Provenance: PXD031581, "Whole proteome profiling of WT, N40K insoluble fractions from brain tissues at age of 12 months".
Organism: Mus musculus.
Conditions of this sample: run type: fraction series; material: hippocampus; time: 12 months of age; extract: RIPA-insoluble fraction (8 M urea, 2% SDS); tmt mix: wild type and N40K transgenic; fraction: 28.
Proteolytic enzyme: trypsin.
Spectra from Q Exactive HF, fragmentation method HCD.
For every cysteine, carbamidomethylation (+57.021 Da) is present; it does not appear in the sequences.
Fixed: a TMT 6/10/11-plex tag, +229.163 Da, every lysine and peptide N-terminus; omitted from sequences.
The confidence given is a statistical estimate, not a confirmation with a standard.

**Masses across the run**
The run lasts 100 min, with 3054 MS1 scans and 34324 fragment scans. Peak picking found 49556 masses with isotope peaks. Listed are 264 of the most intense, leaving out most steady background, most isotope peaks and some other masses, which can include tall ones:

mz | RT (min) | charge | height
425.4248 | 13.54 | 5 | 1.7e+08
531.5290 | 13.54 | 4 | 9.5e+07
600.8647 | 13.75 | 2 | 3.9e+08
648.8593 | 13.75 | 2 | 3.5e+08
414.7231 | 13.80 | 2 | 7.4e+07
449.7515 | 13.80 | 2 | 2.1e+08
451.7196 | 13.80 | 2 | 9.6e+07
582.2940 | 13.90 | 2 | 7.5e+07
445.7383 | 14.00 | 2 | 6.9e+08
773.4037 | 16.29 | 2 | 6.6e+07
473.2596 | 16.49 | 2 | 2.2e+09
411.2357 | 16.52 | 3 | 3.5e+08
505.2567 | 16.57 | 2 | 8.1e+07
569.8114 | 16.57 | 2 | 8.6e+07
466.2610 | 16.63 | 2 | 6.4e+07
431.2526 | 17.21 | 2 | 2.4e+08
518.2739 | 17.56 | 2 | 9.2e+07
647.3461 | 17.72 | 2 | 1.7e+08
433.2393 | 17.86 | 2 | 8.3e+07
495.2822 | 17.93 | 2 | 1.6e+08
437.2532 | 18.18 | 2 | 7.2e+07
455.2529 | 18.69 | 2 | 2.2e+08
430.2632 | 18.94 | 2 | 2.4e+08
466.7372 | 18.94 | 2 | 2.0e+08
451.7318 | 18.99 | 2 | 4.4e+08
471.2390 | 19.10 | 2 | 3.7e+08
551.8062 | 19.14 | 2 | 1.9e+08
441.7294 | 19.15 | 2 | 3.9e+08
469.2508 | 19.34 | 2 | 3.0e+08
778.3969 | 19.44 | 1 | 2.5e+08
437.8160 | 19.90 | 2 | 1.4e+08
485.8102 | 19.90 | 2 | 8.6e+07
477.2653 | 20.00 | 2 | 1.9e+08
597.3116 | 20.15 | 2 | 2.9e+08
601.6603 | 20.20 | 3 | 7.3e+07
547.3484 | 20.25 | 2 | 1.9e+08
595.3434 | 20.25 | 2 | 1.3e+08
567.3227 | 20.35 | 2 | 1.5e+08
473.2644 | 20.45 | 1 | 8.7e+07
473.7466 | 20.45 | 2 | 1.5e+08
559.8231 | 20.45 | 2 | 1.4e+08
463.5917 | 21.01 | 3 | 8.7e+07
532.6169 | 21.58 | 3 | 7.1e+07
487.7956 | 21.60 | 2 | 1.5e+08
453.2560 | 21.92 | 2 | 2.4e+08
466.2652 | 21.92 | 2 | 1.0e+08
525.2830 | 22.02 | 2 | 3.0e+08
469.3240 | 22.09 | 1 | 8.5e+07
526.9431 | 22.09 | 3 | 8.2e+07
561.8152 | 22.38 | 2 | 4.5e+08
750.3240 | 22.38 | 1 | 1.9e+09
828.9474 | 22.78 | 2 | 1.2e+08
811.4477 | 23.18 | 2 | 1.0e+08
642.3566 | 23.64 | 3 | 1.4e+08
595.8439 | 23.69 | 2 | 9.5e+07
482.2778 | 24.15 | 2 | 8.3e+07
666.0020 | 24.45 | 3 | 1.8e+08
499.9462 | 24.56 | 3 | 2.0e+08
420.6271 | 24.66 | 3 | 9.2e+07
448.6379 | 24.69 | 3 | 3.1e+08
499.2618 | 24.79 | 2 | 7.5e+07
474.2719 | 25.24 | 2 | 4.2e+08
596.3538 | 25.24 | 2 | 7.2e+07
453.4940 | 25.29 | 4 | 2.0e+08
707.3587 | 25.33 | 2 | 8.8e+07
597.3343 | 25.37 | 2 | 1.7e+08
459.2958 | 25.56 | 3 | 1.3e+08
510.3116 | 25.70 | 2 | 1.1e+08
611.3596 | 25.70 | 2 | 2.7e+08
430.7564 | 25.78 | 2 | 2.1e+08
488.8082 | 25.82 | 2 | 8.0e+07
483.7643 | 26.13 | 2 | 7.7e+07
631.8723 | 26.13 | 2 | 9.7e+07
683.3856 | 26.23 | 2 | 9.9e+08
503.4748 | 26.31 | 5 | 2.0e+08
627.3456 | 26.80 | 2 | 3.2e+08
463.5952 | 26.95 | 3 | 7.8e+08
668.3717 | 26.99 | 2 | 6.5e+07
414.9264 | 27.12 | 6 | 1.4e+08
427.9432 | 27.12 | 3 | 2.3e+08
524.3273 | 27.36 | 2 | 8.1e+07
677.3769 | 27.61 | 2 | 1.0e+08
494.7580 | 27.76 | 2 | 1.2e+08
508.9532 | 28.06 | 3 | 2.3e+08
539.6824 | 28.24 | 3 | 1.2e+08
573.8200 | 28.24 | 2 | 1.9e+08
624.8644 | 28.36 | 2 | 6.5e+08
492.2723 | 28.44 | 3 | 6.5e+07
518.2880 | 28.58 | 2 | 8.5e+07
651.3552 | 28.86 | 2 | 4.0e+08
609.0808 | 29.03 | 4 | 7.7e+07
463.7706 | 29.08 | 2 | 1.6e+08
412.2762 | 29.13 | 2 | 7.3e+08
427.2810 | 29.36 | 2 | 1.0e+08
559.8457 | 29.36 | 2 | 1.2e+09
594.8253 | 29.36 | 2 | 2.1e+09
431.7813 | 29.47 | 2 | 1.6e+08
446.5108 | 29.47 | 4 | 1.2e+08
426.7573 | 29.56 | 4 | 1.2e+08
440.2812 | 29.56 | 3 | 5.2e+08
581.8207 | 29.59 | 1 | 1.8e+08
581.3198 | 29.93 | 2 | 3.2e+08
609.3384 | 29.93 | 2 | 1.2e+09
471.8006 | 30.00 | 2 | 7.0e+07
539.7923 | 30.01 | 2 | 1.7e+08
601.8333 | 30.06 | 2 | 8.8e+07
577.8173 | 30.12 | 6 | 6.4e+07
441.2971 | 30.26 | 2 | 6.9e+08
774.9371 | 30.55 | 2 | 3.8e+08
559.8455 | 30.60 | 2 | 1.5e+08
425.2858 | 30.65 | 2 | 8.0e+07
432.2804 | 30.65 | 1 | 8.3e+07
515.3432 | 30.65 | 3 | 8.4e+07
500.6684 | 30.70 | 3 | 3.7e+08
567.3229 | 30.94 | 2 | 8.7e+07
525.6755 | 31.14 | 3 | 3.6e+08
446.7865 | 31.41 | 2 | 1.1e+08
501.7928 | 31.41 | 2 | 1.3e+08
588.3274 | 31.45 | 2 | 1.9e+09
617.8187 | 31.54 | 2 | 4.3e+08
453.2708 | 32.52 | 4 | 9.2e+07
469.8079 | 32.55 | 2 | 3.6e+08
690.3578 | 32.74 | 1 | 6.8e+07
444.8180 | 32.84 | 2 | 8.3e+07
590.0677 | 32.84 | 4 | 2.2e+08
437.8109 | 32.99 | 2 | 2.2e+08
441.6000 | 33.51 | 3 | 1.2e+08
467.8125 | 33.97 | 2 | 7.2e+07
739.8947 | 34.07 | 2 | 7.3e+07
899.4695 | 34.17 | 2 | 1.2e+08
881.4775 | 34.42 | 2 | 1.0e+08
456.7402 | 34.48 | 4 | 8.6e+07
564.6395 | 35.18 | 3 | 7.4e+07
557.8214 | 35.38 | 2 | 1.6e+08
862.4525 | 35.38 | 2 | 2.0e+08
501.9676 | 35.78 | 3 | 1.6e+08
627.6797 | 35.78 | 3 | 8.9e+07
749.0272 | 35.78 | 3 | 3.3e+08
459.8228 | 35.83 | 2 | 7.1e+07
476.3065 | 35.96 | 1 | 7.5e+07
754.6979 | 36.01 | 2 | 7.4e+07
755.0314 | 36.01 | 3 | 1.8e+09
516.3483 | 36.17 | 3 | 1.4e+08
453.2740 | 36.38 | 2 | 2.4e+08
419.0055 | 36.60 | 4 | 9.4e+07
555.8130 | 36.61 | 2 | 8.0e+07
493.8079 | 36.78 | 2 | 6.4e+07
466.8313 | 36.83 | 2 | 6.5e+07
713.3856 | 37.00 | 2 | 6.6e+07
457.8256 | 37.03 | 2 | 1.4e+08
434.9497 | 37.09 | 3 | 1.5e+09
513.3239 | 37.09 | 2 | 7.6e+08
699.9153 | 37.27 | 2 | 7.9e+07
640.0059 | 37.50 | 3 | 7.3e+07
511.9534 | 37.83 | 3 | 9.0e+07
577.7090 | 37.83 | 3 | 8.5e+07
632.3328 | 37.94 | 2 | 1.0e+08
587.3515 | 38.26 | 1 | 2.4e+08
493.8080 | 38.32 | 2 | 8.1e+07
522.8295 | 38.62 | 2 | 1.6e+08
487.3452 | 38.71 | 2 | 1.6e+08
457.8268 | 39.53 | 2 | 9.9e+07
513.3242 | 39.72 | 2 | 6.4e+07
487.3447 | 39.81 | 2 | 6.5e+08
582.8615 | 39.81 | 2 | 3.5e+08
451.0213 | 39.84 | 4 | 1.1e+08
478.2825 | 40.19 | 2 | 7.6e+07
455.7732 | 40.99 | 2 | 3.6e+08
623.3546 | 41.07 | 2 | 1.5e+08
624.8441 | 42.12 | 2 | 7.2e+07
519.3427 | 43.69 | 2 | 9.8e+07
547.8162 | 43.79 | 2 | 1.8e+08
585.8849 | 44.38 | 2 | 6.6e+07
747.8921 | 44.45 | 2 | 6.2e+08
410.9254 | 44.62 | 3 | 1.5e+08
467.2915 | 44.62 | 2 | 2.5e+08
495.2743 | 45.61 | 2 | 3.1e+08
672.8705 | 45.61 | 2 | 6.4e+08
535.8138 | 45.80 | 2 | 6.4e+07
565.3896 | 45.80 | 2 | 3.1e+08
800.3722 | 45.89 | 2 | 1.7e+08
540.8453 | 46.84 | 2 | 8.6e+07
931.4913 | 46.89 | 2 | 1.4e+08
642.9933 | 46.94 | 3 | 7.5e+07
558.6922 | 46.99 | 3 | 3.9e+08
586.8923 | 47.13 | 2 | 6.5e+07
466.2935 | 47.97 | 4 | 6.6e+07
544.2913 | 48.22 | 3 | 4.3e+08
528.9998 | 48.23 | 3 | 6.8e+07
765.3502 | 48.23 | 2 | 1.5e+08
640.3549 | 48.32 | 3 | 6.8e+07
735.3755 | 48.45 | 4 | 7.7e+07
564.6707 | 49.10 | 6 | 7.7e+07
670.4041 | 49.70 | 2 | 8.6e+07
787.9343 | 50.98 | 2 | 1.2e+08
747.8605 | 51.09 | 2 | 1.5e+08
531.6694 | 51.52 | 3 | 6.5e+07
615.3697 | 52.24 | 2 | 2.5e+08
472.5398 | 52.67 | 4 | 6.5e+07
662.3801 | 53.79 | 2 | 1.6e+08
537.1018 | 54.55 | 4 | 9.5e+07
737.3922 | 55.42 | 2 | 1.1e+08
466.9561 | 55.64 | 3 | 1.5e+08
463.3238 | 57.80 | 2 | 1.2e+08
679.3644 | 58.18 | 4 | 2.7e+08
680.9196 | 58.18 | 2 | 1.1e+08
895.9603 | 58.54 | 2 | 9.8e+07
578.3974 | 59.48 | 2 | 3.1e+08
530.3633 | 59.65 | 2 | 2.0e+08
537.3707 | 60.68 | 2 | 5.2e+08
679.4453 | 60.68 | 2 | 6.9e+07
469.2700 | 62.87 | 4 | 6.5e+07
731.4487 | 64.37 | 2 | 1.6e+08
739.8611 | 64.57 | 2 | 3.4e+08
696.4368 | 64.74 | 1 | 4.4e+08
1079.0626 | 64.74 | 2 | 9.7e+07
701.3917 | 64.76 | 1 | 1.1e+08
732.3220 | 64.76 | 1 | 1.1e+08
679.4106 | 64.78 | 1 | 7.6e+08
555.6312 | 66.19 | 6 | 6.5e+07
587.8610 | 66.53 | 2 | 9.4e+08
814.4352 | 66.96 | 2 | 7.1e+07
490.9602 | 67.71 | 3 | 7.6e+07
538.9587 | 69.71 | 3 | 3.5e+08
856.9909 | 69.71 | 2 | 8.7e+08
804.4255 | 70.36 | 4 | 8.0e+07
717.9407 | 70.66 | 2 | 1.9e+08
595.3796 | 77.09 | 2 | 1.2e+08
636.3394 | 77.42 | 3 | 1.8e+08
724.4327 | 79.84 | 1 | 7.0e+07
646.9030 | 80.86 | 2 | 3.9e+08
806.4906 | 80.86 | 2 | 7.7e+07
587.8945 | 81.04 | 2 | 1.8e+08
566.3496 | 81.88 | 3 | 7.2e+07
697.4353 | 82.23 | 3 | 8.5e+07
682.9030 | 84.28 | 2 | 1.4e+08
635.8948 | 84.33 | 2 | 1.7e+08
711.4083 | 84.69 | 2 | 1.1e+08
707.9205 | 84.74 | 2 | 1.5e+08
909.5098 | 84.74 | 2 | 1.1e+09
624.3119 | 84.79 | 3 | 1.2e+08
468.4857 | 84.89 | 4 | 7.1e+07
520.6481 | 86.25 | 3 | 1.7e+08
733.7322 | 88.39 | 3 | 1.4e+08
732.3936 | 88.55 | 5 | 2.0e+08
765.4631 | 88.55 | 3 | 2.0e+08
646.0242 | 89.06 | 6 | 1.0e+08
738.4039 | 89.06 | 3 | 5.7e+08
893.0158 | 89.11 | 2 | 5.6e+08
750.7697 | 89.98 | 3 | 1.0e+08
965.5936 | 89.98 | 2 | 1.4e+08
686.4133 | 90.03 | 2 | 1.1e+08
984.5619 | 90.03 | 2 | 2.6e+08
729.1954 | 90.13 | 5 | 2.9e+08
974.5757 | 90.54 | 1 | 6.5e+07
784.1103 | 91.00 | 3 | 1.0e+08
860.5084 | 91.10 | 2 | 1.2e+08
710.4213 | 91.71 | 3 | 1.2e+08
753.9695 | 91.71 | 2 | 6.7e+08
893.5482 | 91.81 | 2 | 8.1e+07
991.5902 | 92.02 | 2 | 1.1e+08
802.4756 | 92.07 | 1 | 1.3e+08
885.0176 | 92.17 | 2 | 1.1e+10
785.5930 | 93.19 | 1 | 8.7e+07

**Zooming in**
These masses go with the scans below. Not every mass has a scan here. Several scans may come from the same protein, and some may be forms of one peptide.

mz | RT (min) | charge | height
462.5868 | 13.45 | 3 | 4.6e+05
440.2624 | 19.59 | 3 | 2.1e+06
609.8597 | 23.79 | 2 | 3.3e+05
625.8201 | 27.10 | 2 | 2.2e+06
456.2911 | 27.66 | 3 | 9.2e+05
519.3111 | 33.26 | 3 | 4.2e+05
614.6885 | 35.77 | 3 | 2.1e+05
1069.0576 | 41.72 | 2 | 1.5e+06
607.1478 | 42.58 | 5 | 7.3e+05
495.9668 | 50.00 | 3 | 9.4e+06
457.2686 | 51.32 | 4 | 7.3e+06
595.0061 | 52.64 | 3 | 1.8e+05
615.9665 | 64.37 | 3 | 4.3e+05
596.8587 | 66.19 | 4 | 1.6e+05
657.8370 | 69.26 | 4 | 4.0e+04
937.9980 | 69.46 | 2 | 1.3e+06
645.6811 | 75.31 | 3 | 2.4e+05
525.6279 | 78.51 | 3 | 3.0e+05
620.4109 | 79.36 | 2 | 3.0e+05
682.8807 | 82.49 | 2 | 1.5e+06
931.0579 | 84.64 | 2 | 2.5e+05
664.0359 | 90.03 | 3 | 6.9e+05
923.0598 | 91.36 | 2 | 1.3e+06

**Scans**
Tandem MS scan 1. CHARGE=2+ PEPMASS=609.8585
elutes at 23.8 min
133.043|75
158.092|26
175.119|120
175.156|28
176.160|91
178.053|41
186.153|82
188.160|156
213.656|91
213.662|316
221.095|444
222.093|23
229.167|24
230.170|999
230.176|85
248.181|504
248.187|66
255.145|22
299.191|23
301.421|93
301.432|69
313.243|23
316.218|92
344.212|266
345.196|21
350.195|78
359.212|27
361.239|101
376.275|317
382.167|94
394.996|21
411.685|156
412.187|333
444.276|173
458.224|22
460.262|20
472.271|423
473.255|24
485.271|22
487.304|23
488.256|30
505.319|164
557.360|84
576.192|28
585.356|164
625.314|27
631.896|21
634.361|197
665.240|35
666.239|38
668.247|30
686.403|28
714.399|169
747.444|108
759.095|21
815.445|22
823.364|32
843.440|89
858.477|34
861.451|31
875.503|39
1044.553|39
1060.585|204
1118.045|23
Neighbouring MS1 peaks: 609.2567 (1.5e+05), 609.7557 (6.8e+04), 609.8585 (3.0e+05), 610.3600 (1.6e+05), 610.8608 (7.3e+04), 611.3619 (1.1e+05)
Possible peptides:
1. GNALEEK - 25%
2. NGALEEK - 15%
3. none of these - 60%
The peaks leave doubt about the order of one residue pair.
Protein: Tumor necrosis factor ligand superfamily member 13B (Tnfsf13b, Q9WU72), if the peptide is right
Peak assignments for the leading candidate:
230.170  tag ion
376.275  y1
444.276  a3
472.271  b3
487.304  y2-18
505.319  y2
557.360  a4
585.356  b4
634.361  y3
686.403  a5
714.399  b5
747.444  y4
815.445  a6
843.440  b6

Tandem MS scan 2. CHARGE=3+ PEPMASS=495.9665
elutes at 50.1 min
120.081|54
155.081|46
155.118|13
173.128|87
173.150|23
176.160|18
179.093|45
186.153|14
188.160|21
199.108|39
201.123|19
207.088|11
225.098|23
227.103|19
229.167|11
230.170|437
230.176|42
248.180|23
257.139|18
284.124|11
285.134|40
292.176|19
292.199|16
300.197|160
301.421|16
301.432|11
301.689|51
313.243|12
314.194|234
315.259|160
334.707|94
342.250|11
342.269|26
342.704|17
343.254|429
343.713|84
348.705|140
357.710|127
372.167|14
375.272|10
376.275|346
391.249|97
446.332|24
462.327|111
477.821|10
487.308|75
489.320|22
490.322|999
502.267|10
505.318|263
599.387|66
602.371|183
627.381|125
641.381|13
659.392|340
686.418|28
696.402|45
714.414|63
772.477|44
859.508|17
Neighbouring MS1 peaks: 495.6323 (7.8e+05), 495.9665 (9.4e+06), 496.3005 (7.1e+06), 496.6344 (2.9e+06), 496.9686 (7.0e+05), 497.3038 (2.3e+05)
Possible peptides:
1. IFHSLGPEK - 99%
Protein: Synapsin-3 (Syn3, Q8JZP2)
Peak assignments:
120.081  imm(F)
155.081  GP internal
173.128  SL-28 internal
199.108  PE-28 internal
201.123  SL internal
207.088  HS-18 internal
225.098  HS internal
227.103  PE internal
230.170  tag ion
257.139  FH-28 internal
284.124  GPE internal
285.134  FH internal
301.689  y3^2
314.194  b3^2
315.259  a1
343.254  b1
348.705  b4-18^2
357.710  b4^2
372.167  FHS internal
376.275  y1
462.327  a2
487.308  y2-18
490.322  b2
505.318  y2
599.387  a3
602.371  y3
627.381  b3
641.381  y4-18
659.392  y4
686.418  a4
696.402  b4-18
714.414  b4
772.477  y5
859.508  y6

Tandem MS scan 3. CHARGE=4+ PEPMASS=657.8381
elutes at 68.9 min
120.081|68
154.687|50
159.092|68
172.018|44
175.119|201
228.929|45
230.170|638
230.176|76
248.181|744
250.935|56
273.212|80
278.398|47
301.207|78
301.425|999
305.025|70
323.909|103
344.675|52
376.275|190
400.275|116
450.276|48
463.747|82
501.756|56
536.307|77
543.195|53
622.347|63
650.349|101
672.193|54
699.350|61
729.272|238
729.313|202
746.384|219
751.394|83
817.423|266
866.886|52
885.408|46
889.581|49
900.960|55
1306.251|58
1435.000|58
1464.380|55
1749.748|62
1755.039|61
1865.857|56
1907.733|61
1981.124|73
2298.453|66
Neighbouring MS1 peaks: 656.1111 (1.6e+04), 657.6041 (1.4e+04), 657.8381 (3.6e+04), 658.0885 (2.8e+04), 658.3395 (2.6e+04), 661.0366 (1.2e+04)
Possible peptides:
1. AVWCAHVEGWTTLHTNCK - 90%
Protein: Thrombospondin type-1 domain-containing protein 7A (Thsd7a, Q69ZU6)
Peak assignments:
159.092  imm(W)
230.170  tag ion
273.212  a1
301.207  b1
376.275  y1
400.275  b2
536.307  y2
650.349  y3
746.384  b4
751.394  y4
817.423  b5

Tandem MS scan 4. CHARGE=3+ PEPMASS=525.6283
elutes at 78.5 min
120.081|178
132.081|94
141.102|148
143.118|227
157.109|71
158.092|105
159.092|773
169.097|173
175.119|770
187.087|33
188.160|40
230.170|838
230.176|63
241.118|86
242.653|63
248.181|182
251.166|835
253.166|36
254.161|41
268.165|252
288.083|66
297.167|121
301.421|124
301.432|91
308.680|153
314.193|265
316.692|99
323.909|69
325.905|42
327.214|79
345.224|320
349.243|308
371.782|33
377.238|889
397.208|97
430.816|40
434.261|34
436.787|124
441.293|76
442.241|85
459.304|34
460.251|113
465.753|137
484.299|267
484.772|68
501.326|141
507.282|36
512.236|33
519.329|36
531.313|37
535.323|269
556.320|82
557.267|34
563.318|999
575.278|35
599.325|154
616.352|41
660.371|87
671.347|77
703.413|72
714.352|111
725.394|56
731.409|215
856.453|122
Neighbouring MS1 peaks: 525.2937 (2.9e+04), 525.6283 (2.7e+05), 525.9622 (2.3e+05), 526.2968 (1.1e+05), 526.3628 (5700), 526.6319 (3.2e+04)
Possible peptides:
1. FWPAIDDGLRR - 99%
Protein: 5'-3' exonuclease PLD3 (Pld3, O35405)
Peak assignments:
120.081  imm(F)
141.102  PA-28 internal
157.109  y1-18
158.092  y1-17
159.092  imm(W)
169.097  PA internal
175.119  y1
230.170  tag ion
242.653  y4-17^2
251.166  y4^2
288.083  DDG internal
308.680  y5^2
314.193  y2-17
327.214  GLR internal
349.243  a1
377.238  b1
397.208  PAID internal
442.241  DGLR internal
484.299  y4-17
501.326  y4
512.236  PAIDD internal
535.323  a2
563.318  b2
599.325  y5-17
616.352  y5
660.371  b3
703.413  a4
714.352  y6-17
731.409  b4

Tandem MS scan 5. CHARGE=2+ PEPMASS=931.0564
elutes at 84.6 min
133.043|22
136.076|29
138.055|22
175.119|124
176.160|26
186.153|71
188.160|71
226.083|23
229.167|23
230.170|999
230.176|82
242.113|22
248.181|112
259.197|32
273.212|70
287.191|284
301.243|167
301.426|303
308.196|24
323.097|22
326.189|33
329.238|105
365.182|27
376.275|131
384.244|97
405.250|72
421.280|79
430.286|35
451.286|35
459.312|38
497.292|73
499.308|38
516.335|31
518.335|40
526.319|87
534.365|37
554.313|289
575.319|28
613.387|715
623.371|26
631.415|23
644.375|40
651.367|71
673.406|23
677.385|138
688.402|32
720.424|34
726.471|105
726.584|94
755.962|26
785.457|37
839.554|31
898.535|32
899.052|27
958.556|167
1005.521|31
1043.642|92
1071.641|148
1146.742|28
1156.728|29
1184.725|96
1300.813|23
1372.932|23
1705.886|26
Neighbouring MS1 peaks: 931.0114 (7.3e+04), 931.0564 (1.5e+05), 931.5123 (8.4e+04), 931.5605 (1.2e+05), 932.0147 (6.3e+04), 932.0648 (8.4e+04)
Possible peptides:
1. GPP[+15.9949]GPPPLILP[+15.9949]GMK - 60%
2. GPP[+15.9949]GPPPLILPGM[+15.9949]K - 15%
3. none of these - 25%
The site of the modification is ambiguous.
Protein: Collagen alpha-2(IV) chain (Col4a2, P08122), if the peptide is right
Peak assignments for the leading candidate:
230.170  tag ion
259.197  a1
287.191  b1
308.196  PPL internal
365.182  PP[+15.9949]GP internal
376.275  y1
384.244  b2
405.250  PPPL internal
421.280  PPLI internal
497.292  b3
518.335  PPPLI internal
526.319  a4
534.365  PPLIL internal
554.313  b4
575.319  P[+15.9949]GPPPL internal
623.371  a5
631.415  PPPLIL internal
651.367  b5
677.385  y4
958.556  b8
1043.642  a9
1071.641  b9
1156.728  a10
1184.725  b10

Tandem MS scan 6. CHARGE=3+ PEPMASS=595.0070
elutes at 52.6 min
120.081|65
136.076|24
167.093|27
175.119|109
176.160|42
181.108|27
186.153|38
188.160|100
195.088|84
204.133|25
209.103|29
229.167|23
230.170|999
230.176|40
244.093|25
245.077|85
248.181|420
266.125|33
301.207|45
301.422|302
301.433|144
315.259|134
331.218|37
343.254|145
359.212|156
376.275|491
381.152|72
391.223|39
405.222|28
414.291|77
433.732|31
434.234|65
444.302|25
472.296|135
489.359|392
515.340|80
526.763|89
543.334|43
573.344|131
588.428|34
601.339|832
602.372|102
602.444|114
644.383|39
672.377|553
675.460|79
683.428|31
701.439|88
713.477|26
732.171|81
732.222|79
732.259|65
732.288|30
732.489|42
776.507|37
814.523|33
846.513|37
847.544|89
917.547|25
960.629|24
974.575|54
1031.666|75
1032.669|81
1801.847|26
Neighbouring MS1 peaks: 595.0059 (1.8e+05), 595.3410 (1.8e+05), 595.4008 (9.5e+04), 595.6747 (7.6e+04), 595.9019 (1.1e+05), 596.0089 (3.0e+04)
Possible peptides:
1. ELQ[+0.9840]AHGADELLK - 99%
Protein: Actin-related protein 2/3 complex subunit 2 (Arpc2, Q9CVB6)
Peak assignments:
167.093  HG-28 internal
181.108  AH-28 internal
195.088  HG internal
209.103  AH internal
230.170  tag ion
244.093  GAD internal
245.077  DE internal
266.125  AHG internal
331.218  a1
359.212  b1
376.275  y1
381.152  HGAD internal
405.222  b5^2
433.732  b6^2
444.302  a2
472.296  b2
489.359  y2
526.763  b8^2
573.344  a3
601.339  b3
602.444  y3
644.383  a4
672.377  b4
713.477  y4-18
846.513  y5
917.547  y6
974.575  y7

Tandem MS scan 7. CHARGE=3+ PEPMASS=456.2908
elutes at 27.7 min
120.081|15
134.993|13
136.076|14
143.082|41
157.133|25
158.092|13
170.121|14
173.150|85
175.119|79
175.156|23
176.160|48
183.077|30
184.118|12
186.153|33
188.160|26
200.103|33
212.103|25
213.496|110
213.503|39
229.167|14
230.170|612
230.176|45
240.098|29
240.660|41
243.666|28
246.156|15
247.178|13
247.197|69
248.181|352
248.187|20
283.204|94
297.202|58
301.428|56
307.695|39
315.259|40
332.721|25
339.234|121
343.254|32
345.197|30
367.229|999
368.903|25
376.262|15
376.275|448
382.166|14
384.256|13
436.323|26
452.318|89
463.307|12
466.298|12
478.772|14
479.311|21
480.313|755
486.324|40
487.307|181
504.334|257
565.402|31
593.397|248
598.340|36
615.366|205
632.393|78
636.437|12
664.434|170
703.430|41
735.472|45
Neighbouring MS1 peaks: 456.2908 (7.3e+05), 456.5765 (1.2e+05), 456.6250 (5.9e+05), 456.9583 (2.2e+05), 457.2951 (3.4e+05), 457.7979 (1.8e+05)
Possible peptides:
1. HLLAAQQK - 99%
Protein: Sodium channel and clathrin linker 1 (Sclt1, G5E861)
Peak assignments:
143.082  AA internal
184.118  b1^2
200.103  AQ internal
230.170  tag ion
240.660  b2^2
297.202  b3^2
332.721  b4^2
339.234  a1
367.229  b1
376.275  y1
452.318  a2
480.313  b2
486.324  y2-18
487.307  y2-17
504.334  y2
565.402  a3
593.397  b3
615.366  y3-17
632.393  y3
636.437  a4
664.434  b4
703.430  y4
735.472  b5

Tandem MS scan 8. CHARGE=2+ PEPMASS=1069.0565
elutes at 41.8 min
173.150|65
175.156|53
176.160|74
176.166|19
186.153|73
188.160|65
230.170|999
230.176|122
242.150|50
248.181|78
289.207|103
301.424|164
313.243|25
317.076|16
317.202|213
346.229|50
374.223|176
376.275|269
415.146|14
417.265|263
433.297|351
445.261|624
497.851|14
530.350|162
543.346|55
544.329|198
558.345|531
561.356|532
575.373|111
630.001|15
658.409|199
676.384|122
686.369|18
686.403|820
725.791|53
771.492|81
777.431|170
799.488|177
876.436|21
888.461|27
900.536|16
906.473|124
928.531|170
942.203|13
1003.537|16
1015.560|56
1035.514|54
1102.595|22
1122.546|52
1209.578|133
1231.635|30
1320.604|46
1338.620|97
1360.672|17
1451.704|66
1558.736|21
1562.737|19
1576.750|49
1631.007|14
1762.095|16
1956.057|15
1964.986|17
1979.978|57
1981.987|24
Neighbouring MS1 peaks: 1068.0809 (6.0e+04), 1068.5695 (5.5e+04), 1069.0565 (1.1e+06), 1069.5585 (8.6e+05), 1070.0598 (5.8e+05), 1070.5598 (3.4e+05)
Possible peptides:
1. SGALQIESSEETDQGK - 99%
Protein: Receptor-type tyrosine-protein phosphatase S (Ptprs, B0V2N1)
Peak assignments:
230.170  tag ion
242.150  LQ internal
289.207  a1
317.202  b1
346.229  a2
374.223  b2
376.275  y1
417.265  a3
433.297  y2
445.261  b3
530.350  a4
543.346  y3-18
544.329  y3-17
558.345  b4
561.356  y3
658.409  a5
676.384  y4
686.403  b5
771.492  a6
777.431  y5
799.488  b6
888.461  y6-18
900.536  a7
906.473  y6
928.531  b7
1015.560  b8
1035.514  y7
1102.595  b9
1122.546  y8
1209.578  y9
1231.635  b10
1320.604  y10-18
1338.620  y10
1360.672  b11
1451.704  y11
1558.736  b13-18
1562.737  y12-17
1576.750  b13

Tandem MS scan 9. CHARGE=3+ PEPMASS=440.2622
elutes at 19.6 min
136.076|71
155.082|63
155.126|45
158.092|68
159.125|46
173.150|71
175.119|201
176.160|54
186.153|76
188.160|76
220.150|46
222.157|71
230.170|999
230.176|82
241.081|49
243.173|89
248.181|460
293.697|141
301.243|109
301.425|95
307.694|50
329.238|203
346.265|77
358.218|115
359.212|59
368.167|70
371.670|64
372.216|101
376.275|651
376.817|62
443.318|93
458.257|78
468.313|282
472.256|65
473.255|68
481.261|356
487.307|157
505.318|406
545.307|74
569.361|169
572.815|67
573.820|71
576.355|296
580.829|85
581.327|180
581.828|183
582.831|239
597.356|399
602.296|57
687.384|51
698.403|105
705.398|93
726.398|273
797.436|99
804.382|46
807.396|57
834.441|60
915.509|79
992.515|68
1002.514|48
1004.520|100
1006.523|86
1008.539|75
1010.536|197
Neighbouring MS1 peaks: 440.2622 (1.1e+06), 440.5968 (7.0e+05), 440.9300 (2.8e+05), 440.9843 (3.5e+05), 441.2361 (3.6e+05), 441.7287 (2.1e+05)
Possible peptides:
1. VREEAEK - 99%
Protein: Pleckstrin homology domain-containing family H member 1 (Plekhh1, Q80TI1)
Peak assignments:
230.170  tag ion
243.173  b2^2
301.243  a1
307.694  b3^2
329.238  b1
372.216  b4^2
376.275  y1
468.313  b2-17
472.256  b6^2
487.307  y2-18
505.318  y2
576.355  y3
597.356  b3-17
687.384  y4-18
705.398  y4
726.398  b4-17
797.436  b5-17
834.441  y5

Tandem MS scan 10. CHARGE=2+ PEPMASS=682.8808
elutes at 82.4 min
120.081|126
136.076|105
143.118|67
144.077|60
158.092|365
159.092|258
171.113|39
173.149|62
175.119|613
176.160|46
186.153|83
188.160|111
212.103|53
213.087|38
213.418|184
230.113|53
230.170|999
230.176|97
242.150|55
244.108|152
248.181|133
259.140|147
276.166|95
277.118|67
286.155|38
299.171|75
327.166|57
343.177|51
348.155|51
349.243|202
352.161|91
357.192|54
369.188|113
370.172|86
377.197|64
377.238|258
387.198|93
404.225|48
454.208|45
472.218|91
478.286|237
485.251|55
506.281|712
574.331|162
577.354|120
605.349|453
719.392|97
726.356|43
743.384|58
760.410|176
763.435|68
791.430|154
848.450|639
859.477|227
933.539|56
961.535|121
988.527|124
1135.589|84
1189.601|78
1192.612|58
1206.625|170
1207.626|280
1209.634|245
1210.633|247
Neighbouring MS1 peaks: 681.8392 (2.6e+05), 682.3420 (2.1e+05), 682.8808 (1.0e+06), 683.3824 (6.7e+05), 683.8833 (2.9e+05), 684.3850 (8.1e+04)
Possible peptides:
1. FEVWGLQTR - 99%
Protein: Cytoplasmic phosphatidylinositol transfer protein 1 (Pitpnc1, Q8K4R4)
Peak assignments:
120.081  imm(F)
143.118  GL-28 internal
158.092  y1-17
159.092  imm(W)
171.113  GL internal
175.119  y1
212.103  QT-18 internal
230.113  QT internal
230.170  tag ion
242.150  LQ internal
244.108  WG internal
259.140  y2-17
276.166  y2
286.155  VW internal
299.171  GLQ internal
343.177  VWG internal
349.243  a1
357.192  WGL internal
377.238  b1
387.198  y3-17
404.225  y3
472.218  EVWG internal
478.286  a2
485.251  WGLQ internal
506.281  b2
574.331  y5
577.354  a3
605.349  b3
743.384  y6-17
760.410  y6
763.435  a4
791.430  b4
848.450  b5
859.477  y7
933.539  a6
961.535  b6
988.527  y8

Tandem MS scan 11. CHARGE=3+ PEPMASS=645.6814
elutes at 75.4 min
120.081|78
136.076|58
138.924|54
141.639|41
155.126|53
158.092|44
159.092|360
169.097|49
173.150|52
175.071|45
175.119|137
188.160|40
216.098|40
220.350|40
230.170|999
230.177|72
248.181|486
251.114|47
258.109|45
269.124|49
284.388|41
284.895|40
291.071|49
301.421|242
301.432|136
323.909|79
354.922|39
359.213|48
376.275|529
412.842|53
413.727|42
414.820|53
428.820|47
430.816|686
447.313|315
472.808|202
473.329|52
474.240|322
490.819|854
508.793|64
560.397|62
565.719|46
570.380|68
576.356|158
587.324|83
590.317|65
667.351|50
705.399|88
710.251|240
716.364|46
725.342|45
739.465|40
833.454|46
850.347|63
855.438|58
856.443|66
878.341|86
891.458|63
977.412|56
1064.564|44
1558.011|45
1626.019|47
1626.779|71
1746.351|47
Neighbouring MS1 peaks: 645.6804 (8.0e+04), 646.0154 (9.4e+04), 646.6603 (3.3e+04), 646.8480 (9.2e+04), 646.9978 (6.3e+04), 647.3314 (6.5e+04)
Possible peptides:
1. EDIERMVQEAEK - 98%
Protein: Heat shock cognate 71 kDa protein (Hspa8, P63017)
Peak assignments:
230.170  tag ion
359.213  b1
376.275  y1
474.240  b2
576.356  y3
587.324  b3
705.399  y4
716.364  b4
833.454  y5
855.438  b5-17

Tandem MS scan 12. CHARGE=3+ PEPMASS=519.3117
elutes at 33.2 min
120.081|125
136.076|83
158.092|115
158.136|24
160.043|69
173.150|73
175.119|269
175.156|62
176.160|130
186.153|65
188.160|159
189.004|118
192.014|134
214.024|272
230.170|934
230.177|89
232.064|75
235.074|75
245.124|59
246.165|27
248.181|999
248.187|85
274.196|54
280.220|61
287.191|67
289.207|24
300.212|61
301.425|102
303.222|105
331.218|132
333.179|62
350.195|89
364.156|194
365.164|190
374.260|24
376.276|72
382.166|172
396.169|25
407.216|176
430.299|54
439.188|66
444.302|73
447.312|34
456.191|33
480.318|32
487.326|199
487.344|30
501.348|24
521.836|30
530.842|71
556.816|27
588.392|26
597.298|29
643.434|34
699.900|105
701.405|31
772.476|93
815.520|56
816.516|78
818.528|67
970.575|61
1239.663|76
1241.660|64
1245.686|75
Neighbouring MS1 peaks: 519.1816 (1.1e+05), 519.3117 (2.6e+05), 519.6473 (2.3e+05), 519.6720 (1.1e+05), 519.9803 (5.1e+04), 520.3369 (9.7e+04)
Possible peptides:
1. TITGKTFSSR - 90%
Protein: Actin-related protein 2/3 complex subunit 2 (Arpc2, Q9CVB6)
Peak assignments:
120.081  imm(F)
158.092  y1-17
175.119  y1
230.170  tag ion
245.124  y2-17
303.222  a1
331.218  b1
444.302  b2
480.318  b5^2
521.836  b6-18^2
530.842  b6^2
556.816  y8^2
597.298  y5

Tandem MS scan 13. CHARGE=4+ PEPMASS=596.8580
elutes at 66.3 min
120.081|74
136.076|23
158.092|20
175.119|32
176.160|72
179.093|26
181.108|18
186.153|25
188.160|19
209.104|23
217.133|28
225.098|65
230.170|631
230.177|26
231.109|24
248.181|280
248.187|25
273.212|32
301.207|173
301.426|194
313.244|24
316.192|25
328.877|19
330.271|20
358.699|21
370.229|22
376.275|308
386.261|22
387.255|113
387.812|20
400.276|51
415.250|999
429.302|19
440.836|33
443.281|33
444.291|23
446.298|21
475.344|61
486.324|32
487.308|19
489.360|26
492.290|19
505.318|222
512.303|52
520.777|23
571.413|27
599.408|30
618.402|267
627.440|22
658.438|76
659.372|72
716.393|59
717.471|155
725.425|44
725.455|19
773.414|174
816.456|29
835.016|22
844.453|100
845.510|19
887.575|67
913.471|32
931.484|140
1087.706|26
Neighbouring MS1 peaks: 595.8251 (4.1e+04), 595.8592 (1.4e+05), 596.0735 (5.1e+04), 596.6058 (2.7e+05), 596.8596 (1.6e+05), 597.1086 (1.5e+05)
Possible peptides:
1. ANPFGGASHAKGIVLEK at M+1 - 99%
Protein: Small ribosomal subunit protein uS12 (Rps23, P62267)
Peak assignments:
120.081  imm(F)
181.108  HA-28 internal
209.104  HA internal
225.098  SH internal
230.170  tag ion
273.212  a1
301.207  b1
376.275  y1
387.255  a2
415.250  b2
429.302  AK internal
444.291  y6^2
486.324  AKG internal
487.308  y2-18
505.318  y2
512.303  b3
599.408  AKGI internal
618.402  y3
627.440  KGIV internal
658.438  y8^2
659.372  b4
716.393  b5
717.471  y4
773.414  b6
816.456  a7
844.453  b7
887.575  y6
913.471  b8-18
931.484  b8

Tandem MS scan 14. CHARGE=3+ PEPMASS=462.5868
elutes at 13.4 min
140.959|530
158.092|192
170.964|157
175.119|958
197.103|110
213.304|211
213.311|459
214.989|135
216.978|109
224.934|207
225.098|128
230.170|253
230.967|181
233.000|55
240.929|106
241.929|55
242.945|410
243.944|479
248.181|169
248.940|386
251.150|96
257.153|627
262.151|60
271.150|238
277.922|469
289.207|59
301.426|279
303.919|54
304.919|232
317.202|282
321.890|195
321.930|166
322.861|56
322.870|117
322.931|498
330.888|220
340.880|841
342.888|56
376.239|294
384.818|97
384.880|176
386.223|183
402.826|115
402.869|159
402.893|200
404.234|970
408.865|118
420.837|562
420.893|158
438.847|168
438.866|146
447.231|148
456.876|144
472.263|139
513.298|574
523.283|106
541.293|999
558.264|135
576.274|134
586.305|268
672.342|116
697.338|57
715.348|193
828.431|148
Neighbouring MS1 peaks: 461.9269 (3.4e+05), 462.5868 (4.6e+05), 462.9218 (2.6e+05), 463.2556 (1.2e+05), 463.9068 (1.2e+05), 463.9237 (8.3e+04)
Possible peptides:
1. SSHLENGTRR - 90%
Protein: Dedicator of cytokinesis protein 4 (Dock4, P59764)
Peak assignments:
158.092  y1-17
175.119  y1
230.170  tag ion
271.150  b3^2
289.207  a1
317.202  b1
376.239  a2
386.223  b2-18
404.234  b2
472.263  y4-17
513.298  a3
523.283  b3-18
541.293  b3
586.305  y5-17
715.348  y6-17
828.431  y7-17

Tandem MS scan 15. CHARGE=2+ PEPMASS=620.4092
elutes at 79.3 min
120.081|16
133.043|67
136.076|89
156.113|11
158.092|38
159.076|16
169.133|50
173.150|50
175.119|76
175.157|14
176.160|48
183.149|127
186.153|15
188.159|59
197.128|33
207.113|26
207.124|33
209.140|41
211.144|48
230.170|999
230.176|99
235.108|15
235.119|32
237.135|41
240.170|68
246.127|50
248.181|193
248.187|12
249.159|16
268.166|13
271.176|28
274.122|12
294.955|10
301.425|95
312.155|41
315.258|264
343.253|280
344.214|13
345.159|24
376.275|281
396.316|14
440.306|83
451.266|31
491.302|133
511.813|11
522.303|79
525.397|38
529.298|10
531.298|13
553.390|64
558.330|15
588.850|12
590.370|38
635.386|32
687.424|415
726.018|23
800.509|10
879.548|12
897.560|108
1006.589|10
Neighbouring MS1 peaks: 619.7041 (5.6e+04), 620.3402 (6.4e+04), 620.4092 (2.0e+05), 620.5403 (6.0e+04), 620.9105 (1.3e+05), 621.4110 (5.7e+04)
Possible peptides:
1. LPIPVDK - 80%
2. LPLPVDK - 10%
3. IPLPVDK - 10%
The I/L forms fit the peaks equally well.
Protein: Dedicator of cytokinesis protein 4 (Dock4, P59764) (or a close relative)
Peak assignments for the leading candidate:
230.170  tag ion
312.155  PVD internal
315.258  a1
343.253  b1
344.214  y4^2
376.275  y1
440.306  b2
491.302  y2
525.397  a3
553.390  b3
590.370  y3
687.424  y4
800.509  y5
879.548  y6-18
897.560  y6

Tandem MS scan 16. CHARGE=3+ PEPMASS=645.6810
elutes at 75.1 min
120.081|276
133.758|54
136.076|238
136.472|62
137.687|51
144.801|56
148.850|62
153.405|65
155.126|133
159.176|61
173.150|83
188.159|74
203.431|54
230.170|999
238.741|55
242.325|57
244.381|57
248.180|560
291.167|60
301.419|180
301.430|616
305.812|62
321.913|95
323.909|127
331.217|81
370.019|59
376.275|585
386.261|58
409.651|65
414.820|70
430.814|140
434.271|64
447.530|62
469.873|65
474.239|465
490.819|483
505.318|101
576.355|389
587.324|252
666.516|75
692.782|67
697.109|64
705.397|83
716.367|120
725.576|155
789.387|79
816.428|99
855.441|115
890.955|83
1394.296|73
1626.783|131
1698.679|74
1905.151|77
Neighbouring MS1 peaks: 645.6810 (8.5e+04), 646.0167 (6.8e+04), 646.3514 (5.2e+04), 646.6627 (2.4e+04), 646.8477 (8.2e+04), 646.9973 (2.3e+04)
Same precursor as scan 11 and at about the same time. Shared peaks include that scan's b2, b3, b4, y1, y3 and y4.
Possible peptides:
1. EDIERMVQEAEK - 99%
Protein: Heat shock cognate 71 kDa protein (Hspa8, P63017)
Peak assignments:
230.170  tag ion
331.217  a1
376.275  y1
474.239  b2
505.318  y2
576.355  y3
587.324  b3
705.397  y4
716.367  b4
816.428  y5-17
855.441  b5-17

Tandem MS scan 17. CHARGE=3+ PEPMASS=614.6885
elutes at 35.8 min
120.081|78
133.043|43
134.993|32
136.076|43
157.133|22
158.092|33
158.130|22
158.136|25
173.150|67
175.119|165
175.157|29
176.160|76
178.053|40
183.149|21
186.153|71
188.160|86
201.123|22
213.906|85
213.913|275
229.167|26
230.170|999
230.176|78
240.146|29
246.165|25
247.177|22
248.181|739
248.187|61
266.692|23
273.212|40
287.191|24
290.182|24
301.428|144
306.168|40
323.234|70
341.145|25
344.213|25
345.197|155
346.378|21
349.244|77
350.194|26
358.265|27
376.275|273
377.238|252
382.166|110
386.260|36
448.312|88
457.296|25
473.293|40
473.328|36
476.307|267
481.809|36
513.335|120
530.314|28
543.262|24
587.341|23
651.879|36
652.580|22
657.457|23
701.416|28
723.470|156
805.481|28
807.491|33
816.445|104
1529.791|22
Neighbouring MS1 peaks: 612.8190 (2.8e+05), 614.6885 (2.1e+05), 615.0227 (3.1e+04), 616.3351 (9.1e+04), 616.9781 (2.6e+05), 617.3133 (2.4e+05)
Possible peptides:
1. FVPQDM[+15.9949]RPLHK - 99%
Protein: Dedicator of cytokinesis protein 4 (Dock4, P59764)
Peak assignments:
120.081  imm(F)
230.170  tag ion
341.145  PQD internal
349.244  a1
358.265  y1-18
376.275  y1
377.238  b1
448.312  a2
476.307  b2
513.335  y2
701.416  b4
723.470  y4
816.445  b5

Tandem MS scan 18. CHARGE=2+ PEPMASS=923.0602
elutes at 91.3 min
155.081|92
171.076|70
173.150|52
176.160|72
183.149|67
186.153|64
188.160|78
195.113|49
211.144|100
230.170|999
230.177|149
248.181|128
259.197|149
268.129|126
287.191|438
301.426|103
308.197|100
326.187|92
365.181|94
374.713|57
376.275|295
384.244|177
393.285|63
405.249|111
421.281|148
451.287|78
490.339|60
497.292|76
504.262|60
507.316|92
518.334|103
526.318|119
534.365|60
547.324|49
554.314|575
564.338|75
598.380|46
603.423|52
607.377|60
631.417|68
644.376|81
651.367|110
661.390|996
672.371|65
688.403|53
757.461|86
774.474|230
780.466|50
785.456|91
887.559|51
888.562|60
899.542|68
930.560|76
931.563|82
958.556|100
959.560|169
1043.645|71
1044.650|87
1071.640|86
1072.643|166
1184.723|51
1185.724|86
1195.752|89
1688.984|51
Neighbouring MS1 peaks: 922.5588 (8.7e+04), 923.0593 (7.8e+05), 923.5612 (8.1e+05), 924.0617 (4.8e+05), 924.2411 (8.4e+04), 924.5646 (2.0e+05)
Possible peptides:
1. GPP[+15.9949]GPPPLILPGMK - 75%
2. none of these - 25%
Protein: Collagen alpha-2(IV) chain (Col4a2, P08122), if the peptide is right
Peak assignments:
155.081  GP internal
171.076  P[+15.9949]G internal
183.149  PL-28 internal
195.113  PP internal
211.144  PL internal
230.170  tag ion
259.197  a1
268.129  PP[+15.9949]G internal
287.191  b1
308.197  PPL internal
365.181  PP[+15.9949]GP internal
376.275  y1
384.244  b2
405.249  PPPL internal
421.281  PPLI internal
497.292  b3
507.316  y2
518.334  PPPLI internal
526.318  a4
534.365  PPLIL internal
554.314  b4
564.338  y3
631.417  PPPLIL internal
651.367  b5
661.390  y4
774.474  y5
887.559  y6
930.560  a8
931.563  a8 isotope
958.556  b8
1043.645  a9
1044.650  a9 isotope
1071.640  b9
1184.723  b10

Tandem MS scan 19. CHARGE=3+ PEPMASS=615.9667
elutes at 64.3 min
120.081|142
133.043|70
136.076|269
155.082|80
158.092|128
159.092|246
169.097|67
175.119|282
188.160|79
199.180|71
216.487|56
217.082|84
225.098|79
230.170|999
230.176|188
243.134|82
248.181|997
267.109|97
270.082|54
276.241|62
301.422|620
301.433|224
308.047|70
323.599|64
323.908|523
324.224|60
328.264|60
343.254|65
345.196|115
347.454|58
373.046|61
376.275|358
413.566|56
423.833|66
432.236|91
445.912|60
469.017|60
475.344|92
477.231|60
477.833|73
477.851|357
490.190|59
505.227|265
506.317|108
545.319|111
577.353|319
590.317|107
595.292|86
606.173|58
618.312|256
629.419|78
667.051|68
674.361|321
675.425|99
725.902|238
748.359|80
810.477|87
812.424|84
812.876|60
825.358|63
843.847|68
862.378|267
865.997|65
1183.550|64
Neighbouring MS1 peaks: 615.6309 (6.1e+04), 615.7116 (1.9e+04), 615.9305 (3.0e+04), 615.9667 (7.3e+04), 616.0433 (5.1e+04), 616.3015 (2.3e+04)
Possible peptides:
1. DCLEDTAHELWAR at M+1 - 99%
Protein: RIKEN cDNA 4933427D14 gene (4933427D14Rik, A0A0R4J1C3)
Peak assignments:
133.043  imm(C(cam))
158.092  y1-17
159.092  imm(W)
175.119  y1
230.170  tag ion
345.196  b1
432.236  y3
477.231  a2
505.227  b2
545.319  y4
590.317  a3
618.312  b3
674.361  y5
862.378  b5

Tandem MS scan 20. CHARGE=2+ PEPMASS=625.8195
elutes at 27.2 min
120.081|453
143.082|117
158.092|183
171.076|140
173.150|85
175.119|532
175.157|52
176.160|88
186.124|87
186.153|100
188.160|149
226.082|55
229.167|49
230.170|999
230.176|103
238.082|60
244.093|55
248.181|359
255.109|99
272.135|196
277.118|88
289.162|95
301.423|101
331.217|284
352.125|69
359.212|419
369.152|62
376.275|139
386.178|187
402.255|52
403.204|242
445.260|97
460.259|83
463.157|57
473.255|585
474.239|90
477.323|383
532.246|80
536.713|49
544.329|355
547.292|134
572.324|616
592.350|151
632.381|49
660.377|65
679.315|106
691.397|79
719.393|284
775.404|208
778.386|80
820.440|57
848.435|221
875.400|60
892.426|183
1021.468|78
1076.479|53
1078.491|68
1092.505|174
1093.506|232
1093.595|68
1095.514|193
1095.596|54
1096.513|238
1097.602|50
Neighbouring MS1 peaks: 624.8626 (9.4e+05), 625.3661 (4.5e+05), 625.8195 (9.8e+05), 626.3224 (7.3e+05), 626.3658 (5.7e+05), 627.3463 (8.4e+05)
Possible peptides:
1. ENVFENNR - 99%
Protein: MICAL-like protein 1 (Micall1, Q8BGT6)
Peak assignments:
120.081  imm(F)
158.092  y1-17
175.119  y1
226.082  EN-18 internal
230.170  tag ion
244.093  EN internal
272.135  y2-17
277.118  FE internal
289.162  y2
331.217  a1
359.212  b1
386.178  y3-17
403.204  y3
445.260  a2
473.255  b2
532.246  y4
544.329  a3
572.324  b3
679.315  y5
691.397  a4
719.393  b4
778.386  y6
820.440  a5
848.435  b5
875.400  y7-17
892.426  y7

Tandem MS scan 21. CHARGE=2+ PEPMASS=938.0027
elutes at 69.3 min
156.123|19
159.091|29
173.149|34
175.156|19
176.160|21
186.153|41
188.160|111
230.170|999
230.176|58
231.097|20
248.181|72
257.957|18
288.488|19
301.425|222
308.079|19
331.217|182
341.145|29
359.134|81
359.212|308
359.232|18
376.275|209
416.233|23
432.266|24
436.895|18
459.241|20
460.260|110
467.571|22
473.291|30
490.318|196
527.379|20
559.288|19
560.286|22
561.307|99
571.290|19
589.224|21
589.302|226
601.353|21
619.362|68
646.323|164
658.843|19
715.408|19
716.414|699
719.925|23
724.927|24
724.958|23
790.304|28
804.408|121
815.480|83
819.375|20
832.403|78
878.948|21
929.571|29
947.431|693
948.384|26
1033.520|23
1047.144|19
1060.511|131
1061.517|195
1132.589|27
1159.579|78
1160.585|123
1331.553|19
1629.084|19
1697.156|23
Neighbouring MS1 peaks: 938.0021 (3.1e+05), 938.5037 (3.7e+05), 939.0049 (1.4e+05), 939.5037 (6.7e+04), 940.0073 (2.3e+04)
Possible peptides:
1. ETEGWDIVPENK - 99%
Protein: Aspartyl aminopeptidase (Dnpep, Q9Z2W0)
Peak assignments:
159.091  imm(W)
230.170  tag ion
231.097  TE internal
331.217  a1
341.145  PEN internal
359.134  GWD internal
359.212  b1
376.275  y1
432.266  a2
460.260  b2
473.291  y2-17
490.318  y2
561.307  a3
571.290  b3-18
589.302  b3
601.353  y3-18
619.362  y3
646.323  b4
716.414  y4
804.408  a5
815.480  y5
832.403  b5
947.431  b6
1060.511  b7
1159.579  b8

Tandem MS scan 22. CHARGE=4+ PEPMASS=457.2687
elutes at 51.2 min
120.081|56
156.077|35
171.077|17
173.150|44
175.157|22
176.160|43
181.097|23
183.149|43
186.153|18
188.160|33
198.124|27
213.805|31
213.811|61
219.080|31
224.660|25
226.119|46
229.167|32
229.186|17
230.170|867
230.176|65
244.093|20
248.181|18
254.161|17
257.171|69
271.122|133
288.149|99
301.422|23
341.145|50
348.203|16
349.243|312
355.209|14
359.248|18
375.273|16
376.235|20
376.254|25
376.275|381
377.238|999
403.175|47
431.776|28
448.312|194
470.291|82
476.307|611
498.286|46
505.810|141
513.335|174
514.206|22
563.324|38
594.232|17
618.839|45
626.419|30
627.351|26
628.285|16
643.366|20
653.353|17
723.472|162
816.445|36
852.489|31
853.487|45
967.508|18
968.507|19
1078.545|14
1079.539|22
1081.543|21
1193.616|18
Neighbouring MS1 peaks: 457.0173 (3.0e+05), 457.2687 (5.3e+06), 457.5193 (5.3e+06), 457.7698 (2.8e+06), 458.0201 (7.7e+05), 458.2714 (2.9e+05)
Compared with scan 17, the neutral mass is about 16.00 Da lighter. Recurring here: that scan's b1, b2, b5, y1, y2 and y4.
Possible peptides:
1. FVPQDMRPLHK - 99%
Protein: Dedicator of cytokinesis protein 4 (Dock4, P59764)
Peak assignments:
120.081  imm(F)
198.124  PQ-28 internal
226.119  PQ internal
230.170  tag ion
244.093  QD internal
254.161  RP internal
257.171  y2^2
288.149  MR internal
341.145  PQD internal
348.203  PLH internal
349.243  a1
359.248  y1-17
376.275  y1
377.238  b1
403.175  DMR internal
431.776  y5-17^2
448.312  a2
476.307  b2
498.286  MRPL internal
505.810  y6^2
513.335  y2
563.324  y7^2
618.839  y8-17^2
626.419  y3
627.351  y8^2
628.285  PQDMR internal
723.472  y4
816.445  b5

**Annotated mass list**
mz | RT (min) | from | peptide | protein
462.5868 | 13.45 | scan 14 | SSHLENGTRR | Dock4
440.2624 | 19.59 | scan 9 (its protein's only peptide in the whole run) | VREEAEK | Plekhh1 (rests on one peptide)
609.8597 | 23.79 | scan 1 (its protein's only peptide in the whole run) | GNALEEK (only a guess) | Tnfsf13b, if the peptide is right (rests on one peptide)
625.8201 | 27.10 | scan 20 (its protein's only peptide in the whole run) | ENVFENNR | Micall1 (rests on one peptide)
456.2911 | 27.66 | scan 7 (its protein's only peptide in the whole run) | HLLAAQQK | Sclt1 (rests on one peptide)
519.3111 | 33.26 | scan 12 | TITGKTFSSR | Arpc2
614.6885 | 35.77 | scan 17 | FVPQDM[+15.9949]RPLHK | Dock4
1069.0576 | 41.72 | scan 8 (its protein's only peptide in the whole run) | SGALQIESSEETDQGK | Ptprs (rests on one peptide)
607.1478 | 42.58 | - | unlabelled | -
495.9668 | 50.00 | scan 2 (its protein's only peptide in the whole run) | IFHSLGPEK | Syn3 (rests on one peptide)
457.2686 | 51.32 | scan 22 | FVPQDMRPLHK | Dock4
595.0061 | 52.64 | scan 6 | ELQ[+0.9840]AHGADELLK | Arpc2
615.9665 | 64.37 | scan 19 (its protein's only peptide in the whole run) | DCLEDTAHELWAR at M+1 | RIKEN cDNA 4933427D14 gene (A0A0R4J1C3) (rests on one peptide)
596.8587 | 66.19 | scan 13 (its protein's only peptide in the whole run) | ANPFGGASHAKGIVLEK at M+1 | Rps23 (rests on one peptide)
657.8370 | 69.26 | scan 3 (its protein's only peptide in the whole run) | AVWCAHVEGWTTLHTNCK | Thsd7a (rests on one peptide)
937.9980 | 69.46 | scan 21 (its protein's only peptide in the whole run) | ETEGWDIVPENK | Dnpep (rests on one peptide)
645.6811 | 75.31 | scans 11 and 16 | EDIERMVQEAEK | Hspa8
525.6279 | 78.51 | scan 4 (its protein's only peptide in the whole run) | FWPAIDDGLRR | Pld3 (rests on one peptide)
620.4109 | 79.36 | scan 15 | LPIPVDK (I or L uncertain) | Dock4 (or a close relative)
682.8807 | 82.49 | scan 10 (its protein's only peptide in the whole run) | FEVWGLQTR | Pitpnc1 (rests on one peptide)
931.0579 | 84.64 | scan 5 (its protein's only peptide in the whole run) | GPP[+15.9949]GPPPLILP[+15.9949]GMK (uncertain) | Col4a2, if the peptide is right (rests on one peptide)
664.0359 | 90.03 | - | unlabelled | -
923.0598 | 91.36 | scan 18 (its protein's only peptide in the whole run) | GPP[+15.9949]GPPPLILPGMK (uncertain) | Col4a2, if the peptide is right (rests on one peptide)

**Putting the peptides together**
- Scans 6 and 12: 2 peptides of Actin-related protein 2/3 complex subunit 2 (Arpc2, Q9CVB6). These scans cover residues 66-77 and 291-300 of its 300 residues.
- Scans 14, 15, 17 and 22: 3 peptides of Dedicator of cytokinesis protein 4 (Dock4, P59764). These scans cover residues 473-479, 1573-1583 and 1952-1961 of its 1978 residues. 1 of the peptides could also come from a close relative.